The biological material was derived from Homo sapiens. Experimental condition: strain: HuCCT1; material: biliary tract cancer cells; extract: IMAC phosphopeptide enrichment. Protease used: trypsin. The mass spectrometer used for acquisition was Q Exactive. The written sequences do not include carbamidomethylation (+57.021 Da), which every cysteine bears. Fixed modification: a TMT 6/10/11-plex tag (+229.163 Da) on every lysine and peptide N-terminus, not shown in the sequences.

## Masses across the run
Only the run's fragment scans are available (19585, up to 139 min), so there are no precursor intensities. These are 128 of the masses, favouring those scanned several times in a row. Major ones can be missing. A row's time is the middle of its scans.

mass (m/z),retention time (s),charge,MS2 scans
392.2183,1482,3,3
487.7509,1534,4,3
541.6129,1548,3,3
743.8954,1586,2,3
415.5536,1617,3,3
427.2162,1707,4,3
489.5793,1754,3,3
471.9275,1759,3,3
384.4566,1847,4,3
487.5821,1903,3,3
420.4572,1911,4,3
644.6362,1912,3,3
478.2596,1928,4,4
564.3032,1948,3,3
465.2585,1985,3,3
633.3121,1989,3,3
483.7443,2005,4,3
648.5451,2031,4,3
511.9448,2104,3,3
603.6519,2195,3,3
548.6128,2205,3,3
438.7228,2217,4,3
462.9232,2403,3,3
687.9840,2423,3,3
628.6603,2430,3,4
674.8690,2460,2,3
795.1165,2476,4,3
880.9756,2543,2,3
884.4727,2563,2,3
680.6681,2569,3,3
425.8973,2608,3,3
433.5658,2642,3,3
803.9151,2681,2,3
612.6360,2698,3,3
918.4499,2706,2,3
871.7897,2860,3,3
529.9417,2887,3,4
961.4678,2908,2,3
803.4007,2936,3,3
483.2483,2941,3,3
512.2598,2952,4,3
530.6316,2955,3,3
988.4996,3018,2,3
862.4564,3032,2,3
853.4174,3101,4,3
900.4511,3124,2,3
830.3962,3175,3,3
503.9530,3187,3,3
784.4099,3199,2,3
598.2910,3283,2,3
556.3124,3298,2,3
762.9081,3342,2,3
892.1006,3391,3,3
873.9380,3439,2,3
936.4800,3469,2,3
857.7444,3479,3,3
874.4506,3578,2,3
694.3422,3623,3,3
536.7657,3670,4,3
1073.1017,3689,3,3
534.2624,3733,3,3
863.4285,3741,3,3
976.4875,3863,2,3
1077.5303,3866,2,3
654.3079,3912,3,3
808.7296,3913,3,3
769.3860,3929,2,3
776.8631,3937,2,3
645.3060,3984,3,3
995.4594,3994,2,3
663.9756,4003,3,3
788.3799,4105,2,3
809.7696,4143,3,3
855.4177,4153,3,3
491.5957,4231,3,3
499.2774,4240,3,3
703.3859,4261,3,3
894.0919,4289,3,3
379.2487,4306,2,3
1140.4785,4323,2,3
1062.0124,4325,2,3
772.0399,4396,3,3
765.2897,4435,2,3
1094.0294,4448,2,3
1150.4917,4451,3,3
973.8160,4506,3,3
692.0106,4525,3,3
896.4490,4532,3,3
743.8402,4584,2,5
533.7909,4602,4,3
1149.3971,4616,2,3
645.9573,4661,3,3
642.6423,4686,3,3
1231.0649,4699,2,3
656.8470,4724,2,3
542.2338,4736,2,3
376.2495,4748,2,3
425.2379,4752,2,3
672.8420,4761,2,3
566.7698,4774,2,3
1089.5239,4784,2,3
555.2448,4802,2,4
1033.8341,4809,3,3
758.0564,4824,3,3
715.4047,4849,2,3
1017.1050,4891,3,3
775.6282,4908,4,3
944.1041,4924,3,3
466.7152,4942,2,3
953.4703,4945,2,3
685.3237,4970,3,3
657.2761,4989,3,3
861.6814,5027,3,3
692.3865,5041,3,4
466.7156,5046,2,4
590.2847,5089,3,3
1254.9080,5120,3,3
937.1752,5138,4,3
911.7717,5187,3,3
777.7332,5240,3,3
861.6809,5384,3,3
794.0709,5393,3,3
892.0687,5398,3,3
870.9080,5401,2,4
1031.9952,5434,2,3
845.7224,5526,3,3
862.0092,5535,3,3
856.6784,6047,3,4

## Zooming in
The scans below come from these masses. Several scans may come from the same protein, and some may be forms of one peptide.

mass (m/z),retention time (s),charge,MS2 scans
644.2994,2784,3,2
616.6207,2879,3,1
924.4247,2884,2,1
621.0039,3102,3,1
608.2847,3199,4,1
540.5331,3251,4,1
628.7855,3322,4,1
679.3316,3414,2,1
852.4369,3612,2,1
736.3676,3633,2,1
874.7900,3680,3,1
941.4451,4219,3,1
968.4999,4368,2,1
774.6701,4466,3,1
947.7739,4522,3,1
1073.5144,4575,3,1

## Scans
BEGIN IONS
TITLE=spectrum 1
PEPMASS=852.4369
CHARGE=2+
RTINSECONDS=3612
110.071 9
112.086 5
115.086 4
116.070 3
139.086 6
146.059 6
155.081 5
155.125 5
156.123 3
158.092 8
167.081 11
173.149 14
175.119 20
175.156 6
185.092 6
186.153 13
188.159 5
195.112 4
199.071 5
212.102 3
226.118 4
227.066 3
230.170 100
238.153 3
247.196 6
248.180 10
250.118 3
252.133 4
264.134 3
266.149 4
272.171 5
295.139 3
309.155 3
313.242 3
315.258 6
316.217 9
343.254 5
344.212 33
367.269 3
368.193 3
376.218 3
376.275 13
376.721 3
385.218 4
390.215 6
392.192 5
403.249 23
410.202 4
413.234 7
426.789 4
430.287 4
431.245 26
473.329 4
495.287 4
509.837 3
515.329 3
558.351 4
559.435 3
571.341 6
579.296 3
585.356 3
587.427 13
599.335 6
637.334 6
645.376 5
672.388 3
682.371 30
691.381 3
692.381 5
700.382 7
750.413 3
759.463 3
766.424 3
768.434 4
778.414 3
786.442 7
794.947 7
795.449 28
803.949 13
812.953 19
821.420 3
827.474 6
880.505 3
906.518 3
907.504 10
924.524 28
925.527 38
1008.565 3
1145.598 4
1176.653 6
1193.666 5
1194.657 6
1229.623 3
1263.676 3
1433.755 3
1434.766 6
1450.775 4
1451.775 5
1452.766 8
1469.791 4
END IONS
Putative peptide: NSPAT(ph)PPNTLNLR
Confidence in the match: 0.99
Also possible: none in contention
Assignments:
mz,ion
175.119,y1 +R
515.329,y4 +LNL
827.474,y7 +PNT
924.524,y8 +P
344.212,b1 +N
431.245,b2 +S
599.335,b4 +PA
158.092,y1-NH3
385.218,y3-NH3
906.518,y8-H2O
907.504,y8-NH3
413.234,b2-H2O
682.371,b5-H3PO4
316.217,a1
403.249,a2
571.341,a4
309.155,PPN internal
410.202,PPNT internal
637.334,PPNTLN internal
112.086,Imm-R-NH3
230.170,cleaved tag

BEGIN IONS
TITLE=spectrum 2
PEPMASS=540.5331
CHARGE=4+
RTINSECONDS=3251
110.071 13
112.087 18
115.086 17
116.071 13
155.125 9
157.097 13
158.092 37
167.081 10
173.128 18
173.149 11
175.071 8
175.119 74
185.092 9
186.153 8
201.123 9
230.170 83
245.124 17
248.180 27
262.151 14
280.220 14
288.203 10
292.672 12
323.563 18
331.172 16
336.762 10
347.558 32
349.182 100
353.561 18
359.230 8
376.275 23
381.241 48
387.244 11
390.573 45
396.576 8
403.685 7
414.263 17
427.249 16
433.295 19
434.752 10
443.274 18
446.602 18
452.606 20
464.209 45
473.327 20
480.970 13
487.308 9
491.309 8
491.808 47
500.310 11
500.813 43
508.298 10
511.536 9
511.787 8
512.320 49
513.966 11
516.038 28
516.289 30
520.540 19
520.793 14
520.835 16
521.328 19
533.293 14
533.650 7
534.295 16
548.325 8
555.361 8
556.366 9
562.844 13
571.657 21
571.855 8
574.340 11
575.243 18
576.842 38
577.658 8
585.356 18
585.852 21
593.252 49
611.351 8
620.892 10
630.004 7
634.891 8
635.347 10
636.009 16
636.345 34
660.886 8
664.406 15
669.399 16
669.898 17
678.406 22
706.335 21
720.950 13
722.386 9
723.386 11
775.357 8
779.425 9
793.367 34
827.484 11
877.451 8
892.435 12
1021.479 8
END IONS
Putative peptide: KIS(ph)RDEVSLEDSSR
Confidence in the match: 0.99
Also possible: none in contention
Assignments:
mz,ion
175.119,y1 +R
262.151,y2 +S
349.182,y3 +S
464.209,y4 +D
593.252,y5 +E
706.335,y6 +L
793.367,y7 +S
892.435,y8 +V
1021.479,y9 +E
158.092,y1-NH3
245.124,y2-NH3
331.172,y3-H2O
575.243,y5-H2O
775.357,y7-H2O
520.835,b5-H3PO4^2+
585.356,b6-H3PO4^2+
634.891,b7-H3PO4^2+
678.406,b8-H3PO4^2+
516.038,precursor-H3PO4^4+
112.087,Imm-R-NH3
230.170,cleaved tag
516.289,precursor-H3PO4^4+ isotope

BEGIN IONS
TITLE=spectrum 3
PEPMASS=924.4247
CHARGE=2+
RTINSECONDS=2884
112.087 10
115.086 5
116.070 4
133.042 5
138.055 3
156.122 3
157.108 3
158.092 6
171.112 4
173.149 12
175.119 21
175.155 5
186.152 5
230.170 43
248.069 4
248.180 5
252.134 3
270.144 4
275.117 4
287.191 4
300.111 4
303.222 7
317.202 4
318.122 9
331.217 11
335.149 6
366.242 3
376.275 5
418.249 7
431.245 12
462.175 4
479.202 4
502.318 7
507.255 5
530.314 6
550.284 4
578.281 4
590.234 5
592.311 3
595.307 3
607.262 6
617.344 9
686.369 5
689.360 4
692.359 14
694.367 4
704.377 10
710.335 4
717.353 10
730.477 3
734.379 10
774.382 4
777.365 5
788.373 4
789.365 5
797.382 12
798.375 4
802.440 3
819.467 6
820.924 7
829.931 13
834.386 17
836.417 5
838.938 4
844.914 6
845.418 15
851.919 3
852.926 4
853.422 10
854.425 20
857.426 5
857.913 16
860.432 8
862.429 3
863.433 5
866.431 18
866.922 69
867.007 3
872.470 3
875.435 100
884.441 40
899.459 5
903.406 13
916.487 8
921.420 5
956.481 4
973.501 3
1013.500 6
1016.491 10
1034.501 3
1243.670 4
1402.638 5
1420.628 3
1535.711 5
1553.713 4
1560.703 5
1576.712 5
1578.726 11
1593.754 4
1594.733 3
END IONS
Putative peptide: TSCRLS(ph)GGLGAGSCR
Confidence in the match: 0.99
Also possible: none in contention
Assignments:
mz,ion
175.119,y1 +R
335.149,y2 +C
479.202,y4 +GS
607.262,y6 +GA
777.365,y8 +GL
834.386,y9 +G
331.217,b1 +T
418.249,b2 +S
578.281,b3 +C
734.379,b4 +R
157.108,y1-H2O
158.092,y1-NH3
318.122,y2-NH3
462.175,y4-NH3
590.234,y6-NH3
903.406,y10-H3PO4
1016.491,y11-H3PO4
710.335,y14-H3PO4^2+
717.353,b4-NH3
916.487,b6-H3PO4
973.501,b7-H3PO4
788.373,b14-H3PO4^2+
303.222,a1
550.284,a3
875.435,precursor-H3PO4^2+
112.087,Imm-R-NH3
133.042,Imm-C(cam)
230.170,cleaved tag

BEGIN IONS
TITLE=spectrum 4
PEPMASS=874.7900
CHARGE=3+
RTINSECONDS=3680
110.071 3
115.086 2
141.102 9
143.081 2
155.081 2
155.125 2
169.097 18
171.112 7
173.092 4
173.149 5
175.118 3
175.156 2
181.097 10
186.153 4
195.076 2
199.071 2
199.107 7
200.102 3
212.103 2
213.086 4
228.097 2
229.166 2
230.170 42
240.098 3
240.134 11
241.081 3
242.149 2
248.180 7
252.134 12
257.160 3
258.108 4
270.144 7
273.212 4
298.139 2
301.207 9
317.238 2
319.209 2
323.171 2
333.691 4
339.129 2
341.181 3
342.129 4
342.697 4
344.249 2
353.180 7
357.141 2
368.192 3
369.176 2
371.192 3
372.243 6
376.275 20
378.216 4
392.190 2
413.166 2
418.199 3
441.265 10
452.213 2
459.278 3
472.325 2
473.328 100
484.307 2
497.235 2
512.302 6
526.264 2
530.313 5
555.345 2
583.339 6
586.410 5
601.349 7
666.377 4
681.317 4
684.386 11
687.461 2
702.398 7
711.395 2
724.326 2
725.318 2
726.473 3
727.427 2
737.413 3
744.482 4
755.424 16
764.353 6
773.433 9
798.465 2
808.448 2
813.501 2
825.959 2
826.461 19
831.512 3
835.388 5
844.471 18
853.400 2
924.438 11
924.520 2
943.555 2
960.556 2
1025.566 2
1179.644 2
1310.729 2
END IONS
Putative peptide: AAS(ph)AATAAPTATPAAQESGTIPK selected as M+1
Confidence in the match: 0.75
Also possible: AASAATAAPTAT(ph)PAAQESGTIPK selected as M+1 [0.10]; AASAAT(ph)AAPTATPAAQESGTIPK selected as M+1 [0.10]
Assignments (best match):
mz,ion
376.275,y1 +K
473.328,y2 +P
586.410,y3 +I
687.461,y4 +T
744.482,y5 +G
831.512,y6 +S
960.556,y7 +E
301.207,b1 +A
372.243,b2 +A
681.317,b5 +S(ph)AA
853.400,b7 +TA
924.438,b8 +A
726.473,y5-H2O
813.501,y6-H2O
441.265,b3-H3PO4
512.302,b4-H3PO4
583.339,b5-H3PO4
684.386,b6-H3PO4
764.353,b6-H2O
755.424,b7-H3PO4
835.388,b7-H2O
826.461,b8-H3PO4
273.212,a1
344.249,a2
115.086,AA-CO internal
141.102,AP-CO internal
143.081,AA internal
155.081,AT-H2O internal
169.097,AP internal
171.112,PT-CO internal
173.092,AT internal
181.097,PT-H2O internal
199.107,PT internal
200.102,AQ internal
240.098,QE-H2O internal
240.134,AAP internal
252.134,APT-H2O internal
258.108,QE internal
270.144,APT internal
341.181,TAAP internal
368.192,PAAQ internal
371.192,PTAT internal
497.235,PAAQE internal
230.170,cleaved tag

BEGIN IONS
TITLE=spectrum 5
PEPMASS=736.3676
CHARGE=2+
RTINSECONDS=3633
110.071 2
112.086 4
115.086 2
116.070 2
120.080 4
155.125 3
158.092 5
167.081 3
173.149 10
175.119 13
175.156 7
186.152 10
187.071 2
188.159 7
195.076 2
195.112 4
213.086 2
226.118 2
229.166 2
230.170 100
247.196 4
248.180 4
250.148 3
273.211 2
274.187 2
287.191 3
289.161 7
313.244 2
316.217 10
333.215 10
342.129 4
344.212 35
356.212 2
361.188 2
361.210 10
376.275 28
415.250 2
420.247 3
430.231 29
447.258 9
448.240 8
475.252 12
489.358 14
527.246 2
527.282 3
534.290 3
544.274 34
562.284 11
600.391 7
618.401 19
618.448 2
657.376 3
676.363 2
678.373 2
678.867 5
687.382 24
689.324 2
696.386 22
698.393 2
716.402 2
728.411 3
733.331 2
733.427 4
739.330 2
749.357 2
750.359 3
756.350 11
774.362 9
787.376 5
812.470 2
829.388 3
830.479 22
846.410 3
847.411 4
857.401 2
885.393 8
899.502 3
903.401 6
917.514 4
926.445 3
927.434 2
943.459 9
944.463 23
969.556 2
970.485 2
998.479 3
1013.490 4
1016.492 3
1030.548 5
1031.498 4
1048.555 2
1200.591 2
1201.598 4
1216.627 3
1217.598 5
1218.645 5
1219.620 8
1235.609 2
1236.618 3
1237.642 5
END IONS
Putative peptide: NMS(ph)PDEIK
Confidence in the match: 0.99
Also possible: none in contention
Assignments:
mz,ion
376.275,y1 +K
489.358,y2 +I
618.401,y3 +E
733.427,y4 +D
830.479,y5 +P
344.212,b1 +N
475.252,b2 +M
600.391,y3-H2O
716.402,y4-NH3
812.470,y5-H2O
899.502,y6-H3PO4
1030.548,y7-H3PO4
544.274,b3-H3PO4
756.350,b5-H3PO4
885.393,b6-H3PO4
998.479,b7-H3PO4
316.217,a1
447.258,a2
687.382,precursor-H3PO4^2+
342.129,PDE internal
230.170,cleaved tag

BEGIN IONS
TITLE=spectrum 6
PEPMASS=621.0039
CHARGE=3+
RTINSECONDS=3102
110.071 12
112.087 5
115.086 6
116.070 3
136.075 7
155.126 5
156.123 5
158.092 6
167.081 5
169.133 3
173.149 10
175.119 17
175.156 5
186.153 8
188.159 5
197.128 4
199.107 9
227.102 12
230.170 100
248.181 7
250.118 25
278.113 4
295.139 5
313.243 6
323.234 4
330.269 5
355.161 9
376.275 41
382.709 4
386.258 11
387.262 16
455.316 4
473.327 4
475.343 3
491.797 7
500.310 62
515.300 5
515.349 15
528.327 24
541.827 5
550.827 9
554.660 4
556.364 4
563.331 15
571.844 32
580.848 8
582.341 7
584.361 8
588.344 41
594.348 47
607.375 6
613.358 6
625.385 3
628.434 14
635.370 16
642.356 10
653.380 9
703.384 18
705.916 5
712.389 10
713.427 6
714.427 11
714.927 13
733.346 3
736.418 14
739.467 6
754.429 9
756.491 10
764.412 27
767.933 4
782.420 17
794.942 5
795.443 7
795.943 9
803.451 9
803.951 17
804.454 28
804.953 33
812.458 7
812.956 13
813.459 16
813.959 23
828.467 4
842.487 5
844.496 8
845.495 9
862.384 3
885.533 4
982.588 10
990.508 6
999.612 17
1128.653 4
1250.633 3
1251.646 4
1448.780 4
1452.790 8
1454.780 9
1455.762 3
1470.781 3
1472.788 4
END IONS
Putative peptide: no peptide assigned

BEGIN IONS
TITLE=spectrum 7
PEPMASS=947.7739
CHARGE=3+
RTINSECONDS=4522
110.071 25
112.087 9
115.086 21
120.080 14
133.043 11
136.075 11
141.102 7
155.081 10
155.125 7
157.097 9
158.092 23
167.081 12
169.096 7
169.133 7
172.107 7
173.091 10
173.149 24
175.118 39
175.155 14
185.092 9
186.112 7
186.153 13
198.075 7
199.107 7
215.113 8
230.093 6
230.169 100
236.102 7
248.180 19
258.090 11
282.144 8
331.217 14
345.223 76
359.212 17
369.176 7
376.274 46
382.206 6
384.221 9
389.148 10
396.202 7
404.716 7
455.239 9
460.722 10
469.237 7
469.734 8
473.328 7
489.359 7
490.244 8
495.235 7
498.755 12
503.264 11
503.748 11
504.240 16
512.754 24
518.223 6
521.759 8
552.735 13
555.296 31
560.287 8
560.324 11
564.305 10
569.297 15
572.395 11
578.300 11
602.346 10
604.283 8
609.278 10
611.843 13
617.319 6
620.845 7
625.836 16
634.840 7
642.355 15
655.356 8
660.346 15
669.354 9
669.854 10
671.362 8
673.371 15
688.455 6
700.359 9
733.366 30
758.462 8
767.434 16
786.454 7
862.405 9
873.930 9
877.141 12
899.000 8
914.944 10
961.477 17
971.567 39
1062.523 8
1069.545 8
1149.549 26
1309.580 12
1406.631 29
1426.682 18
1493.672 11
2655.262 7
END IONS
Putative peptide: ESRS(ph)HESLLSPCSTVECLDLGR
Confidence in the match: 0.90
Also possible: ES(ph)RSHESLLSPCSTVECLDLGR [0.05]
Assignments (best match):
mz,ion
175.118,y1 +R
345.223,y3 +LG
733.366,y6 +CLD
862.405,y7 +E
961.477,y8 +V
1062.523,y9 +T
1149.549,y10 +S
1309.580,y11 +C
1406.631,y12 +P
1493.672,y13 +S
359.212,b1 +E
602.346,b3 +SR
518.223,b6^2+ +S(ph)HE
158.092,y1-NH3
215.113,y2-NH3
671.362,b4-H3PO4
404.716,b5-H3PO4^2+
469.237,b6-H3PO4^2+
512.754,b7-H3PO4^2+
552.735,b7-H2O^2+
569.297,b8-H3PO4^2+
609.278,b8-H2O^2+
625.836,b9-H3PO4^2+
669.354,b10-H3PO4^2+
331.217,a1
389.148,VEC internal
110.071,Imm-H
112.087,Imm-R-NH3
133.043,Imm-C(cam)
230.169,cleaved tag
669.854,b10-H3PO4^2+ isotope

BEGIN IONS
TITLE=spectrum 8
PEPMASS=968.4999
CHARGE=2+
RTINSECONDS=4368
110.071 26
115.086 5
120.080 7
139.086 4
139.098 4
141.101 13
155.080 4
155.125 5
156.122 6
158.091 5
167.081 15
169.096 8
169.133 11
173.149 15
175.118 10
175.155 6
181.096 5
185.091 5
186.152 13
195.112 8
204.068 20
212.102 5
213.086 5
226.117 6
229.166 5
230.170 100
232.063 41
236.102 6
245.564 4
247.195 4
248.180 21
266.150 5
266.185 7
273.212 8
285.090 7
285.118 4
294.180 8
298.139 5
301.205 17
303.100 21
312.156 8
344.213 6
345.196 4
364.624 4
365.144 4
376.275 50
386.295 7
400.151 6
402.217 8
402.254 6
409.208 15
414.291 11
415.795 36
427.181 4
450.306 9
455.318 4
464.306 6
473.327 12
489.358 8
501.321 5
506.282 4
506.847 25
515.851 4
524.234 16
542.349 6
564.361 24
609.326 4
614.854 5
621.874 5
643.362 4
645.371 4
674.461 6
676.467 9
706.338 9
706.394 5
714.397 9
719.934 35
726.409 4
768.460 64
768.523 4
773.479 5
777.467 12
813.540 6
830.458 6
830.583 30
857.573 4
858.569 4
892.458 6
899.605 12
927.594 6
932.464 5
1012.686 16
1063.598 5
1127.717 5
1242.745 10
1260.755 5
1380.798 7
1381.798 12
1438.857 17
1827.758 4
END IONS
Putative peptide: no peptide assigned

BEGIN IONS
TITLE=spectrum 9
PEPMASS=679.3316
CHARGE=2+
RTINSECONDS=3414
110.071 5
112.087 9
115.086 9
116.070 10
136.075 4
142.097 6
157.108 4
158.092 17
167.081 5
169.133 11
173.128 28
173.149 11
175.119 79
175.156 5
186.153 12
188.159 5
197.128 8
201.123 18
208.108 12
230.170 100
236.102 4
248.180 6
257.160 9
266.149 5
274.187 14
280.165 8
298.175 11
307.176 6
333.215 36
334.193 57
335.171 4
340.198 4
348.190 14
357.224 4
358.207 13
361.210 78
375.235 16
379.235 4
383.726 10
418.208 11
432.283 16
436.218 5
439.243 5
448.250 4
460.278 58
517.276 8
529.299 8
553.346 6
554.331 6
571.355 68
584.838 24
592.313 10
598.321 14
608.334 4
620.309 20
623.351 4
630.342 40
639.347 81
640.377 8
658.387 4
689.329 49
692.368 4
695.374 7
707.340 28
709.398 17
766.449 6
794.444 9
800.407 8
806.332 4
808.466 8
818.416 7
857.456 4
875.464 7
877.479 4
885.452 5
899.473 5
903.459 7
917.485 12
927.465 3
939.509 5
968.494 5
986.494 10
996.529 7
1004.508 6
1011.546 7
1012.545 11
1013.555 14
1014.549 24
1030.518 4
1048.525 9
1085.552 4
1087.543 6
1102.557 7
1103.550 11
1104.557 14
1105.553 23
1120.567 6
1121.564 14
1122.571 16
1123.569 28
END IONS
Putative peptide: MVCS(ph)PVTVR
Confidence in the match: 0.99
Also possible: none in contention
Assignments:
mz,ion
175.119,y1 +R
274.187,y2 +V
375.235,y3 +T
571.355,y5 +PV
361.210,b1 +M
460.278,b2 +V
620.309,b3 +C
157.108,y1-H2O
158.092,y1-NH3
257.160,y2-NH3
357.224,y3-H2O
358.207,y3-NH3
553.346,y5-H2O
554.331,y5-NH3
640.377,y6-H3PO4
800.407,y7-H3PO4
899.473,y8-H3PO4
689.329,b4-H3PO4
885.452,b6-H3PO4
986.494,b7-H3PO4
333.215,a1
432.283,a2
592.313,a3
630.342,precursor-H3PO4^2+
280.165,PVT-H2O internal
298.175,PVT internal
112.087,Imm-R-NH3
230.170,cleaved tag

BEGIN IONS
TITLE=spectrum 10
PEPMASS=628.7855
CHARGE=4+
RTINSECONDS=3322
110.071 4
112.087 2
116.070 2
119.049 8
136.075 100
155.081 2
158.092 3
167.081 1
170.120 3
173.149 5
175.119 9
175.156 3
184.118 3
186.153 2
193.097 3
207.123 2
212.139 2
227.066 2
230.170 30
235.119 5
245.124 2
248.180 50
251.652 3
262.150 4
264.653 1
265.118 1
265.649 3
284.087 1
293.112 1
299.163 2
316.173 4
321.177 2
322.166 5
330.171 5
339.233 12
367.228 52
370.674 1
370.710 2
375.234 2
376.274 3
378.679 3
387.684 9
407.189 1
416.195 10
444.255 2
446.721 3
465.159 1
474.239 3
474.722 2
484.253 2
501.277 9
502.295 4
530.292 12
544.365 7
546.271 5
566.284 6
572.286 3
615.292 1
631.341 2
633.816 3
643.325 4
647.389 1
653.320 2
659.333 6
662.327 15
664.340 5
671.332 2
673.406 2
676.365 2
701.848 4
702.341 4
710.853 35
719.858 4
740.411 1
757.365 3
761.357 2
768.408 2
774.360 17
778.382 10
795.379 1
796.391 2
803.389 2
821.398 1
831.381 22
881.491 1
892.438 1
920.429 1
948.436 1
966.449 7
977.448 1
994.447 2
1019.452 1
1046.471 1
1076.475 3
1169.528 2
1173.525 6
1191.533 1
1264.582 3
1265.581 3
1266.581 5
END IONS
Putative peptide: HYLDLS(ph)HATIEM(ox)Y(ph)TSIGR
Confidence in the match: 0.20
Also possible: HYLDLSHAT(ph)IEM(ox)Y(ph)TSIGR [0.15]; HYLDLSHATIEM(ox)Y(ph)TS(ph)IGR [0.10]; HYLDLSHAT(ph)IEM(ox)YT(ph)SIGR [0.05]; something else [0.50]
Assignments (best match):
mz,ion
175.119,y1 +R
367.228,b1 +H
184.118,b1^2+
530.292,b2 +Y
265.649,b2^2+
416.195,b8^3+
795.379,b11^2+ +TIE
158.092,y1-NH3
339.233,a1
502.295,a2
110.071,Imm-H
112.087,Imm-R-NH3
136.075,Imm-Y
230.170,cleaved tag

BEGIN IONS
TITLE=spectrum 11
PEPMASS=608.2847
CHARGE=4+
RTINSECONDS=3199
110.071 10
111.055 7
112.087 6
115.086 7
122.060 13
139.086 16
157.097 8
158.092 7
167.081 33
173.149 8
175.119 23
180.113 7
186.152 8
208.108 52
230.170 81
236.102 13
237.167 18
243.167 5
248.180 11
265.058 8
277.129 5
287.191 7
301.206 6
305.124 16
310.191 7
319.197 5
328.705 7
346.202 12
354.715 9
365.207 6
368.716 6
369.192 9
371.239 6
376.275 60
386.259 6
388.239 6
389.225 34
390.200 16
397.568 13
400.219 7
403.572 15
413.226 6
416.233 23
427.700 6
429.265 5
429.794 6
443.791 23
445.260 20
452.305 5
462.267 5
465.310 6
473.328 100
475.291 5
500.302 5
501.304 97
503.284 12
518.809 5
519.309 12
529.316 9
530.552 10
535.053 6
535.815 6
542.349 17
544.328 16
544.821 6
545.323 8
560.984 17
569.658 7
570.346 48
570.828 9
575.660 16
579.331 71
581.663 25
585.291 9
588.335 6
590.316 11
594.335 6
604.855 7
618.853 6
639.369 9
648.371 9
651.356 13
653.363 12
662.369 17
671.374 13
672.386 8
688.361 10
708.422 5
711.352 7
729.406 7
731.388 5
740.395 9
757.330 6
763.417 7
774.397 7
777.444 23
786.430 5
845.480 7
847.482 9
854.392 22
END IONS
Putative peptide: GEIKDSS(ph)PSSS(ph)PS(ph)PK
Confidence in the match: 0.50
Also possible: GEIKDSS(ph)PSS(ph)SPS(ph)PK [0.15]; GEIKDS(ph)SPSSS(ph)PS(ph)PK [0.10]; GEIKDSS(ph)PS(ph)SSPS(ph)PK [0.05]; something else [0.20]
Assignments (best match):
mz,ion
376.275,y1 +K
473.328,y2 +P
237.167,y2^2+
369.192,y4^2+ +PS(ph)
287.191,b1 +G
416.233,b2 +E
529.316,b3 +I
443.791,b4^2+ +K
501.304,b5^2+ +D
544.821,b6^2+ +S
542.349,y3-H3PO4
535.815,b6-H2O^2+
579.331,b7-H3PO4^2+
671.374,b9-H3PO4^2+
711.352,b9-H2O^2+
388.239,a2
230.170,cleaved tag
545.323,b6^2+ isotope

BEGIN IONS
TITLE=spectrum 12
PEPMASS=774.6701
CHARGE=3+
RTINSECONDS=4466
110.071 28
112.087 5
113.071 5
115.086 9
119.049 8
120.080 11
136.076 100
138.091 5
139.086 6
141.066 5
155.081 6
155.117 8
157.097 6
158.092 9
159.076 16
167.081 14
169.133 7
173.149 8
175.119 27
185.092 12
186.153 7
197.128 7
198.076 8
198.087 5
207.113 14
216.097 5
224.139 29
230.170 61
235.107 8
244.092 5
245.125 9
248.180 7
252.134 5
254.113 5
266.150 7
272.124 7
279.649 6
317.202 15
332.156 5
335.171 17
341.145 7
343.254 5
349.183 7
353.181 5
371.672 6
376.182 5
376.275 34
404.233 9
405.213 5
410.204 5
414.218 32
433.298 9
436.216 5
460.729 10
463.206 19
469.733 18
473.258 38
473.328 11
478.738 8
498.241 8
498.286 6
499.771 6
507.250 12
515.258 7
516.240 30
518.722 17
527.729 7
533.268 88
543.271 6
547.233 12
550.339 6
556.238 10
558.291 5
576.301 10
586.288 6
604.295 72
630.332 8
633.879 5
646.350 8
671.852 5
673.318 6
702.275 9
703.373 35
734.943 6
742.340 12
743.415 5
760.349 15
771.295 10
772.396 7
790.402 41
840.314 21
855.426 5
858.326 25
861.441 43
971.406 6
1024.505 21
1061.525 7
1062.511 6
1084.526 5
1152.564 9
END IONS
Putative peptide: SSS(ph)MS(ph)SLTGAYASGIPSSSR
Confidence in the match: 0.55
Also possible: SSS(ph)MSS(ph)LTGAYASGIPSSSR [0.35]
Assignments (best match):
mz,ion
175.119,y1 +R
349.183,y3 +SS
436.216,y4 +S
533.268,y5 +P
646.350,y6 +I
703.373,y7 +G
790.402,y8 +S
861.441,y9 +A
1024.505,y10 +Y
1152.564,y12 +GA
317.202,b1 +S
404.233,b2 +S
702.275,b4 +S(ph)M
158.092,y1-NH3
245.125,y2-NH3
332.156,y3-NH3
515.258,y5-H2O
516.240,y5-NH3
772.396,y8-H2O
473.258,b3-H3PO4
604.295,b4-H3PO4
771.295,b5-H3PO4
858.326,b6-H3PO4
971.406,b7-H3PO4
141.066,TG-H2O internal
157.097,PS-CO internal
159.076,TG internal
167.081,PS-H2O internal
185.092,PS internal
198.087,ASG-H2O internal
207.113,AY-CO internal
216.097,ASG internal
235.107,AY internal
254.113,PSS-H2O internal
272.124,PSS internal
112.087,Imm-R-NH3
136.076,Imm-Y
230.170,cleaved tag

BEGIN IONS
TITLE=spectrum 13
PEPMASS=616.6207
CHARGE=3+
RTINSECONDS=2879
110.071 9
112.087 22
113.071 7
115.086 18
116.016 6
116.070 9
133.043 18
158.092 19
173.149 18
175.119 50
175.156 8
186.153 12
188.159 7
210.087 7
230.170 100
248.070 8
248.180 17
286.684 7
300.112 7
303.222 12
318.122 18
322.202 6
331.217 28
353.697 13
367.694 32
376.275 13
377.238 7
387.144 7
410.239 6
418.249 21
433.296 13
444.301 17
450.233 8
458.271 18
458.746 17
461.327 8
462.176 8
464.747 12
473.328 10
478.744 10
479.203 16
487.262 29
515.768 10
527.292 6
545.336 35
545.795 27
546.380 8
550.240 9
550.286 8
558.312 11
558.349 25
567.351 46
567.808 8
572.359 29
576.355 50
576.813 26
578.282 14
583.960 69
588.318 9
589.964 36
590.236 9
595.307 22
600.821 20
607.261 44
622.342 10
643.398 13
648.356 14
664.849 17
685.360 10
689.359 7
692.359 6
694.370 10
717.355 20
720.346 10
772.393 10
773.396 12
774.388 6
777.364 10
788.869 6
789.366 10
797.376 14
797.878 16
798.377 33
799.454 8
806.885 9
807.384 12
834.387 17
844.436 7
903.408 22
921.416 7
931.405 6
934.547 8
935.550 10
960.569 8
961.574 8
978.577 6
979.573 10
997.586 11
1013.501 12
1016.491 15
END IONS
The same neutral mass as scan 3, in a different charge state and at about the same time. The peaks in common include scan 3's b1, b2, b3, y1, y4, y6, y8 and y9.
Putative peptide: TSCRLS(ph)GGLGAGSCR
Confidence in the match: 0.99
Also possible: none in contention
Assignments:
mz,ion
175.119,y1 +R
479.203,y4 +GSC
550.240,y5 +A
607.261,y6 +G
720.346,y7 +L
777.364,y8 +G
834.387,y9 +G
331.217,b1 +T
418.249,b2 +S
578.282,b3 +C
367.694,b4^2+ +R
158.092,y1-NH3
318.122,y2-NH3
462.176,y4-NH3
590.236,y6-NH3
903.408,y10-H3PO4
1016.491,y11-H3PO4
717.355,b4-NH3
458.746,b6-H3PO4^2+
487.262,b7-H3PO4^2+
515.768,b8-H3PO4^2+
600.821,b10-H3PO4^2+
664.849,b12-H3PO4^2+
303.222,a1
550.286,a3
583.960,precursor-H3PO4^3+
112.087,Imm-R-NH3
133.043,Imm-C(cam)
230.170,cleaved tag

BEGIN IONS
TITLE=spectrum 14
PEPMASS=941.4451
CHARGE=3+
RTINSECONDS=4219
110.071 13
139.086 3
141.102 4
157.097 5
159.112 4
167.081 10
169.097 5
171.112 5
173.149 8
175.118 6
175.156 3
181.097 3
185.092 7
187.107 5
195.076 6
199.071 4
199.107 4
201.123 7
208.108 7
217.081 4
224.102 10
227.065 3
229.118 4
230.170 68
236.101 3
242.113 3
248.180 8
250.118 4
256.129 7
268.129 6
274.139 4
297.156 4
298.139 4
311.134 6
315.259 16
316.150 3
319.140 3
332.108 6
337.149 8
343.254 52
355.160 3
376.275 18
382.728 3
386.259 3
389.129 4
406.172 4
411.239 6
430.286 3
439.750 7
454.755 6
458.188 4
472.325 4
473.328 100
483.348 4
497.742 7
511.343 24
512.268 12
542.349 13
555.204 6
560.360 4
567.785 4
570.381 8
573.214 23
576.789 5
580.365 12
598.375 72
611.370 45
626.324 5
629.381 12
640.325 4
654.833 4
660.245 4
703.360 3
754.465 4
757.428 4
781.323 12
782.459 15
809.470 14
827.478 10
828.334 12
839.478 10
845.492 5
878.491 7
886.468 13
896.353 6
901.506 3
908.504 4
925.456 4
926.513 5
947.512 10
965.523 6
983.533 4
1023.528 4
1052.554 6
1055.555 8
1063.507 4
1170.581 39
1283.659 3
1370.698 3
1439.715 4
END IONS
Putative peptide: LPASPSGSEDLSSVSSS(ph)PTSS(ph)PK
Confidence in the match: 0.70
Also possible: LPASPSGSEDLSSVS(ph)SSPTSS(ph)PK [0.10]; LPASPSGSEDLSSVSS(ph)SPTSS(ph)PK [0.10]
Assignments (best match):
mz,ion
376.275,y1 +K
473.328,y2 +P
640.325,y3 +S(ph)
925.456,y6 +PTS
343.254,b1 +L
511.343,b3 +PA
598.375,b4 +S
782.459,b6 +PS
839.478,b7 +G
926.513,b8 +S
1055.555,b9 +E
1170.581,b10 +D
1283.659,b11 +L
1370.698,b12 +S
542.349,y3-H3PO4
629.381,y4-H3PO4
827.478,y6-H3PO4
497.742,y7-H3PO4^2+
580.365,b4-H2O
908.504,b8-H2O
1439.715,b13-H2O
315.259,a1
483.348,a3
570.381,a4
754.465,a6
141.102,PA-CO internal
157.097,SP-CO internal
159.112,SV-CO internal
167.081,SP-H2O internal
169.097,PA internal
171.112,PT-CO internal
181.097,PT-H2O internal
185.092,SP internal
187.107,SV internal
199.071,SE-H2O internal
199.107,PT internal
201.123,LS internal
217.081,SE internal
224.102,PSG-H2O internal
229.118,DL internal
242.113,PSG internal
256.129,PAS internal
274.139,SSV internal
298.139,DLS-H2O internal
316.150,DLS internal
332.108,SED internal
389.129,GSED internal
458.188,PSGSE internal
573.214,PSGSED internal
230.170,cleaved tag

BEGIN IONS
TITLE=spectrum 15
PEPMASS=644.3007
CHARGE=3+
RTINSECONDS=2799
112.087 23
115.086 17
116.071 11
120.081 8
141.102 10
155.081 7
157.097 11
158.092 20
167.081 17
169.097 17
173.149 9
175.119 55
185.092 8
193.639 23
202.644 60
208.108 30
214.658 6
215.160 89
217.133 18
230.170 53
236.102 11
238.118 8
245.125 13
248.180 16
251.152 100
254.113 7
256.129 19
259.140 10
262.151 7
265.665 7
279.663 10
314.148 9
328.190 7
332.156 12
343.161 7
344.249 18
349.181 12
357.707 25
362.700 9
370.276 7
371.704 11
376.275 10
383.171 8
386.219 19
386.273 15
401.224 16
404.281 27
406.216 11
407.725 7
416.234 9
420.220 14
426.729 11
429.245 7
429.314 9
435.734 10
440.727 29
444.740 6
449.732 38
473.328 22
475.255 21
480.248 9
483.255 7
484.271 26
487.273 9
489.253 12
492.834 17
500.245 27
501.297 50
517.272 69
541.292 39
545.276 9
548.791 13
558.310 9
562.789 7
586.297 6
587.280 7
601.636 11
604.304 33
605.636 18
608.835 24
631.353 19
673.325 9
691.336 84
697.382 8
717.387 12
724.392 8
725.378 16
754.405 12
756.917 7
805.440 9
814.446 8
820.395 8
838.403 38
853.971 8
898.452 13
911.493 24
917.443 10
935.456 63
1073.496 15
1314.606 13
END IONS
Putative peptide: RN(deam)GPS(ph)SSPFSSPASSR
Confidence in the match: 0.90
Also possible: none in contention
Assignments:
mz,ion
175.119,y1 +R
262.151,y2 +S
349.181,y3 +S
420.220,y4 +A
517.272,y5 +P
259.140,y5^2+
604.304,y6 +S
691.336,y7 +S
838.403,y8 +F
935.456,y9 +P
386.273,b1 +R
193.639,b1^2+
501.297,b2 +N(deam)
251.152,b2^2+
279.663,b3^2+ +G
328.190,b4^2+ +P
158.092,y1-NH3
245.125,y2-NH3
332.156,y3-NH3
500.245,y5-NH3
586.297,y6-H2O
587.280,y6-NH3
673.325,y7-H2O
820.395,y8-H2O
917.443,y9-H2O
484.271,b2-NH3
541.292,b3-NH3
724.392,b5-H3PO4
362.700,b5-H3PO4^2+
406.216,b6-H3PO4^2+
898.452,b7-H3PO4
449.732,b7-H3PO4^2+
141.102,PA-CO internal
155.081,GP internal
157.097,SP-CO internal
167.081,SP-H2O internal
169.097,PA internal
185.092,SP internal
238.118,SPA-H2O internal
256.129,SPA internal
343.161,SSPA internal
112.087,Imm-R-NH3
120.081,Imm-F
230.170,cleaved tag

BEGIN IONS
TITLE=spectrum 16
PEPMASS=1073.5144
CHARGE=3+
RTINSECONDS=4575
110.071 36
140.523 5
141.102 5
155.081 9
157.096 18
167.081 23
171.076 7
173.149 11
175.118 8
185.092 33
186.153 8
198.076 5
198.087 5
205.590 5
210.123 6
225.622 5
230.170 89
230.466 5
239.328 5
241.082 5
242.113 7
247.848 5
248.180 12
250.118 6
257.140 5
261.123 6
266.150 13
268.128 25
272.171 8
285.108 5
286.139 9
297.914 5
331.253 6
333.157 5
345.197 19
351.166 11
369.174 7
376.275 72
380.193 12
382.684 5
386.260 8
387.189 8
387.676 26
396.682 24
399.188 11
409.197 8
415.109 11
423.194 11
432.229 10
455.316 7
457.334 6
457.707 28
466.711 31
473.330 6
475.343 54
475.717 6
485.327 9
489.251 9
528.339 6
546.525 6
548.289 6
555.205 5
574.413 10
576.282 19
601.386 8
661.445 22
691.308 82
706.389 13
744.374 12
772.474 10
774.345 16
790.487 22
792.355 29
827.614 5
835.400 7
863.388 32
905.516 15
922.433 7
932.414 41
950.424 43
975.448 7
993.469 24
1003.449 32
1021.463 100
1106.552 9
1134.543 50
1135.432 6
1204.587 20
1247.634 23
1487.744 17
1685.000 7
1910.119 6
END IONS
Putative peptide: DSGSDTASAIIPSTTPSVDS(ph)DDESVVK
Confidence in the match: 0.80
Also possible: DSGSDTASAIIPSTTPS(ph)VDSDDESVVK [0.15]
Assignments (best match):
mz,ion
376.275,y1 +K
475.343,y2 +V
574.413,y3 +V
661.445,y4 +S
790.487,y5 +E
905.516,y6 +D
345.197,b1 +D
432.229,b2 +S
489.251,b3 +G
576.282,b4 +S
691.308,b5 +D
792.355,b6 +T
863.388,b7 +A
950.424,b8 +S
1021.463,b9 +A
1134.543,b10 +I
1247.634,b11 +I
457.334,y2-H2O
772.474,y5-H2O
1204.587,y9-H3PO4
1487.744,y12-H3PO4
744.374,y12-H3PO4^2+
774.345,b6-H2O
932.414,b8-H2O
1003.449,b9-H2O
548.289,a4
835.400,a7
922.433,a8
993.469,a9
1106.552,a10
157.096,PS-CO internal
167.081,PS-H2O internal
185.092,PS internal
268.128,PST-H2O internal
286.139,PST internal
387.189,PSTT internal
399.188,PSVD internal
230.170,cleaved tag

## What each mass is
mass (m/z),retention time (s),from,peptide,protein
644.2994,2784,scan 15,RN(deam)GPS(ph)SSPFSSPASSR,POM121 (or a close relative)
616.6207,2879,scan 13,TSCRLS(ph)GGLGAGSCR,"KRT17 (or a close relative), a contaminant"
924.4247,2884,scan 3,TSCRLS(ph)GGLGAGSCR,"KRT17 (or a close relative), a contaminant"
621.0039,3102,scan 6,unknown,-
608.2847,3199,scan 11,GEIKDSS(ph)PSSS(ph)PS(ph)PK (site uncertain),RAB11FIP1
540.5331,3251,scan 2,KIS(ph)RDEVSLEDSSR,STIM2
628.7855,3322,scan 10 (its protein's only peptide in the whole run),HYLDLS(ph)HATIEM(ox)Y(ph)TSIGR (only a guess),"TRAPPC10, if the peptide is right (rests on one peptide)"
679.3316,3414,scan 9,MVCS(ph)PVTVR,POM121 (or a close relative)
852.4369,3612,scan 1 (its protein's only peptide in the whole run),NSPAT(ph)PPNTLNLR,APBB2 (rests on one peptide)
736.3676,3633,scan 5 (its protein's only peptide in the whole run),NMS(ph)PDEIK,SAP30BP (rests on one peptide)
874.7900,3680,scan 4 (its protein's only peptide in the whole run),AAS(ph)AATAAPTATPAAQESGTIPK selected as M+1 (site uncertain),AGPS (rests on one peptide)
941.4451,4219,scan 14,LPASPSGSEDLSSVSSS(ph)PTSS(ph)PK (site uncertain),KANSL3
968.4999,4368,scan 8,unknown,-
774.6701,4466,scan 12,SSS(ph)MS(ph)SLTGAYASGIPSSSR (site uncertain),POM121
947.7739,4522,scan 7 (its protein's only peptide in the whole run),ESRS(ph)HESLLSPCSTVECLDLGR (site uncertain),RASAL2 (or a close relative) (rests on one peptide)
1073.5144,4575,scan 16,DSGSDTASAIIPSTTPSVDS(ph)DDESVVK (site uncertain),RAB11FIP1

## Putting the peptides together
- Scans 9, 12 and 15: 3 peptides of Nuclear envelope pore membrane protein POM 121 (POM121, Q96HA1). These scans cover residues 266-274, 391-410 and 429-444 of its 1249 residues. 2 of the peptides could also come from a close relative.
- Scans 11 and 16: 2 peptides of Rab11 family-interacting protein 1 (RAB11FIP1, Q6WKZ4). These scans cover residues 183-209 and 333-347 of its 1283 residues.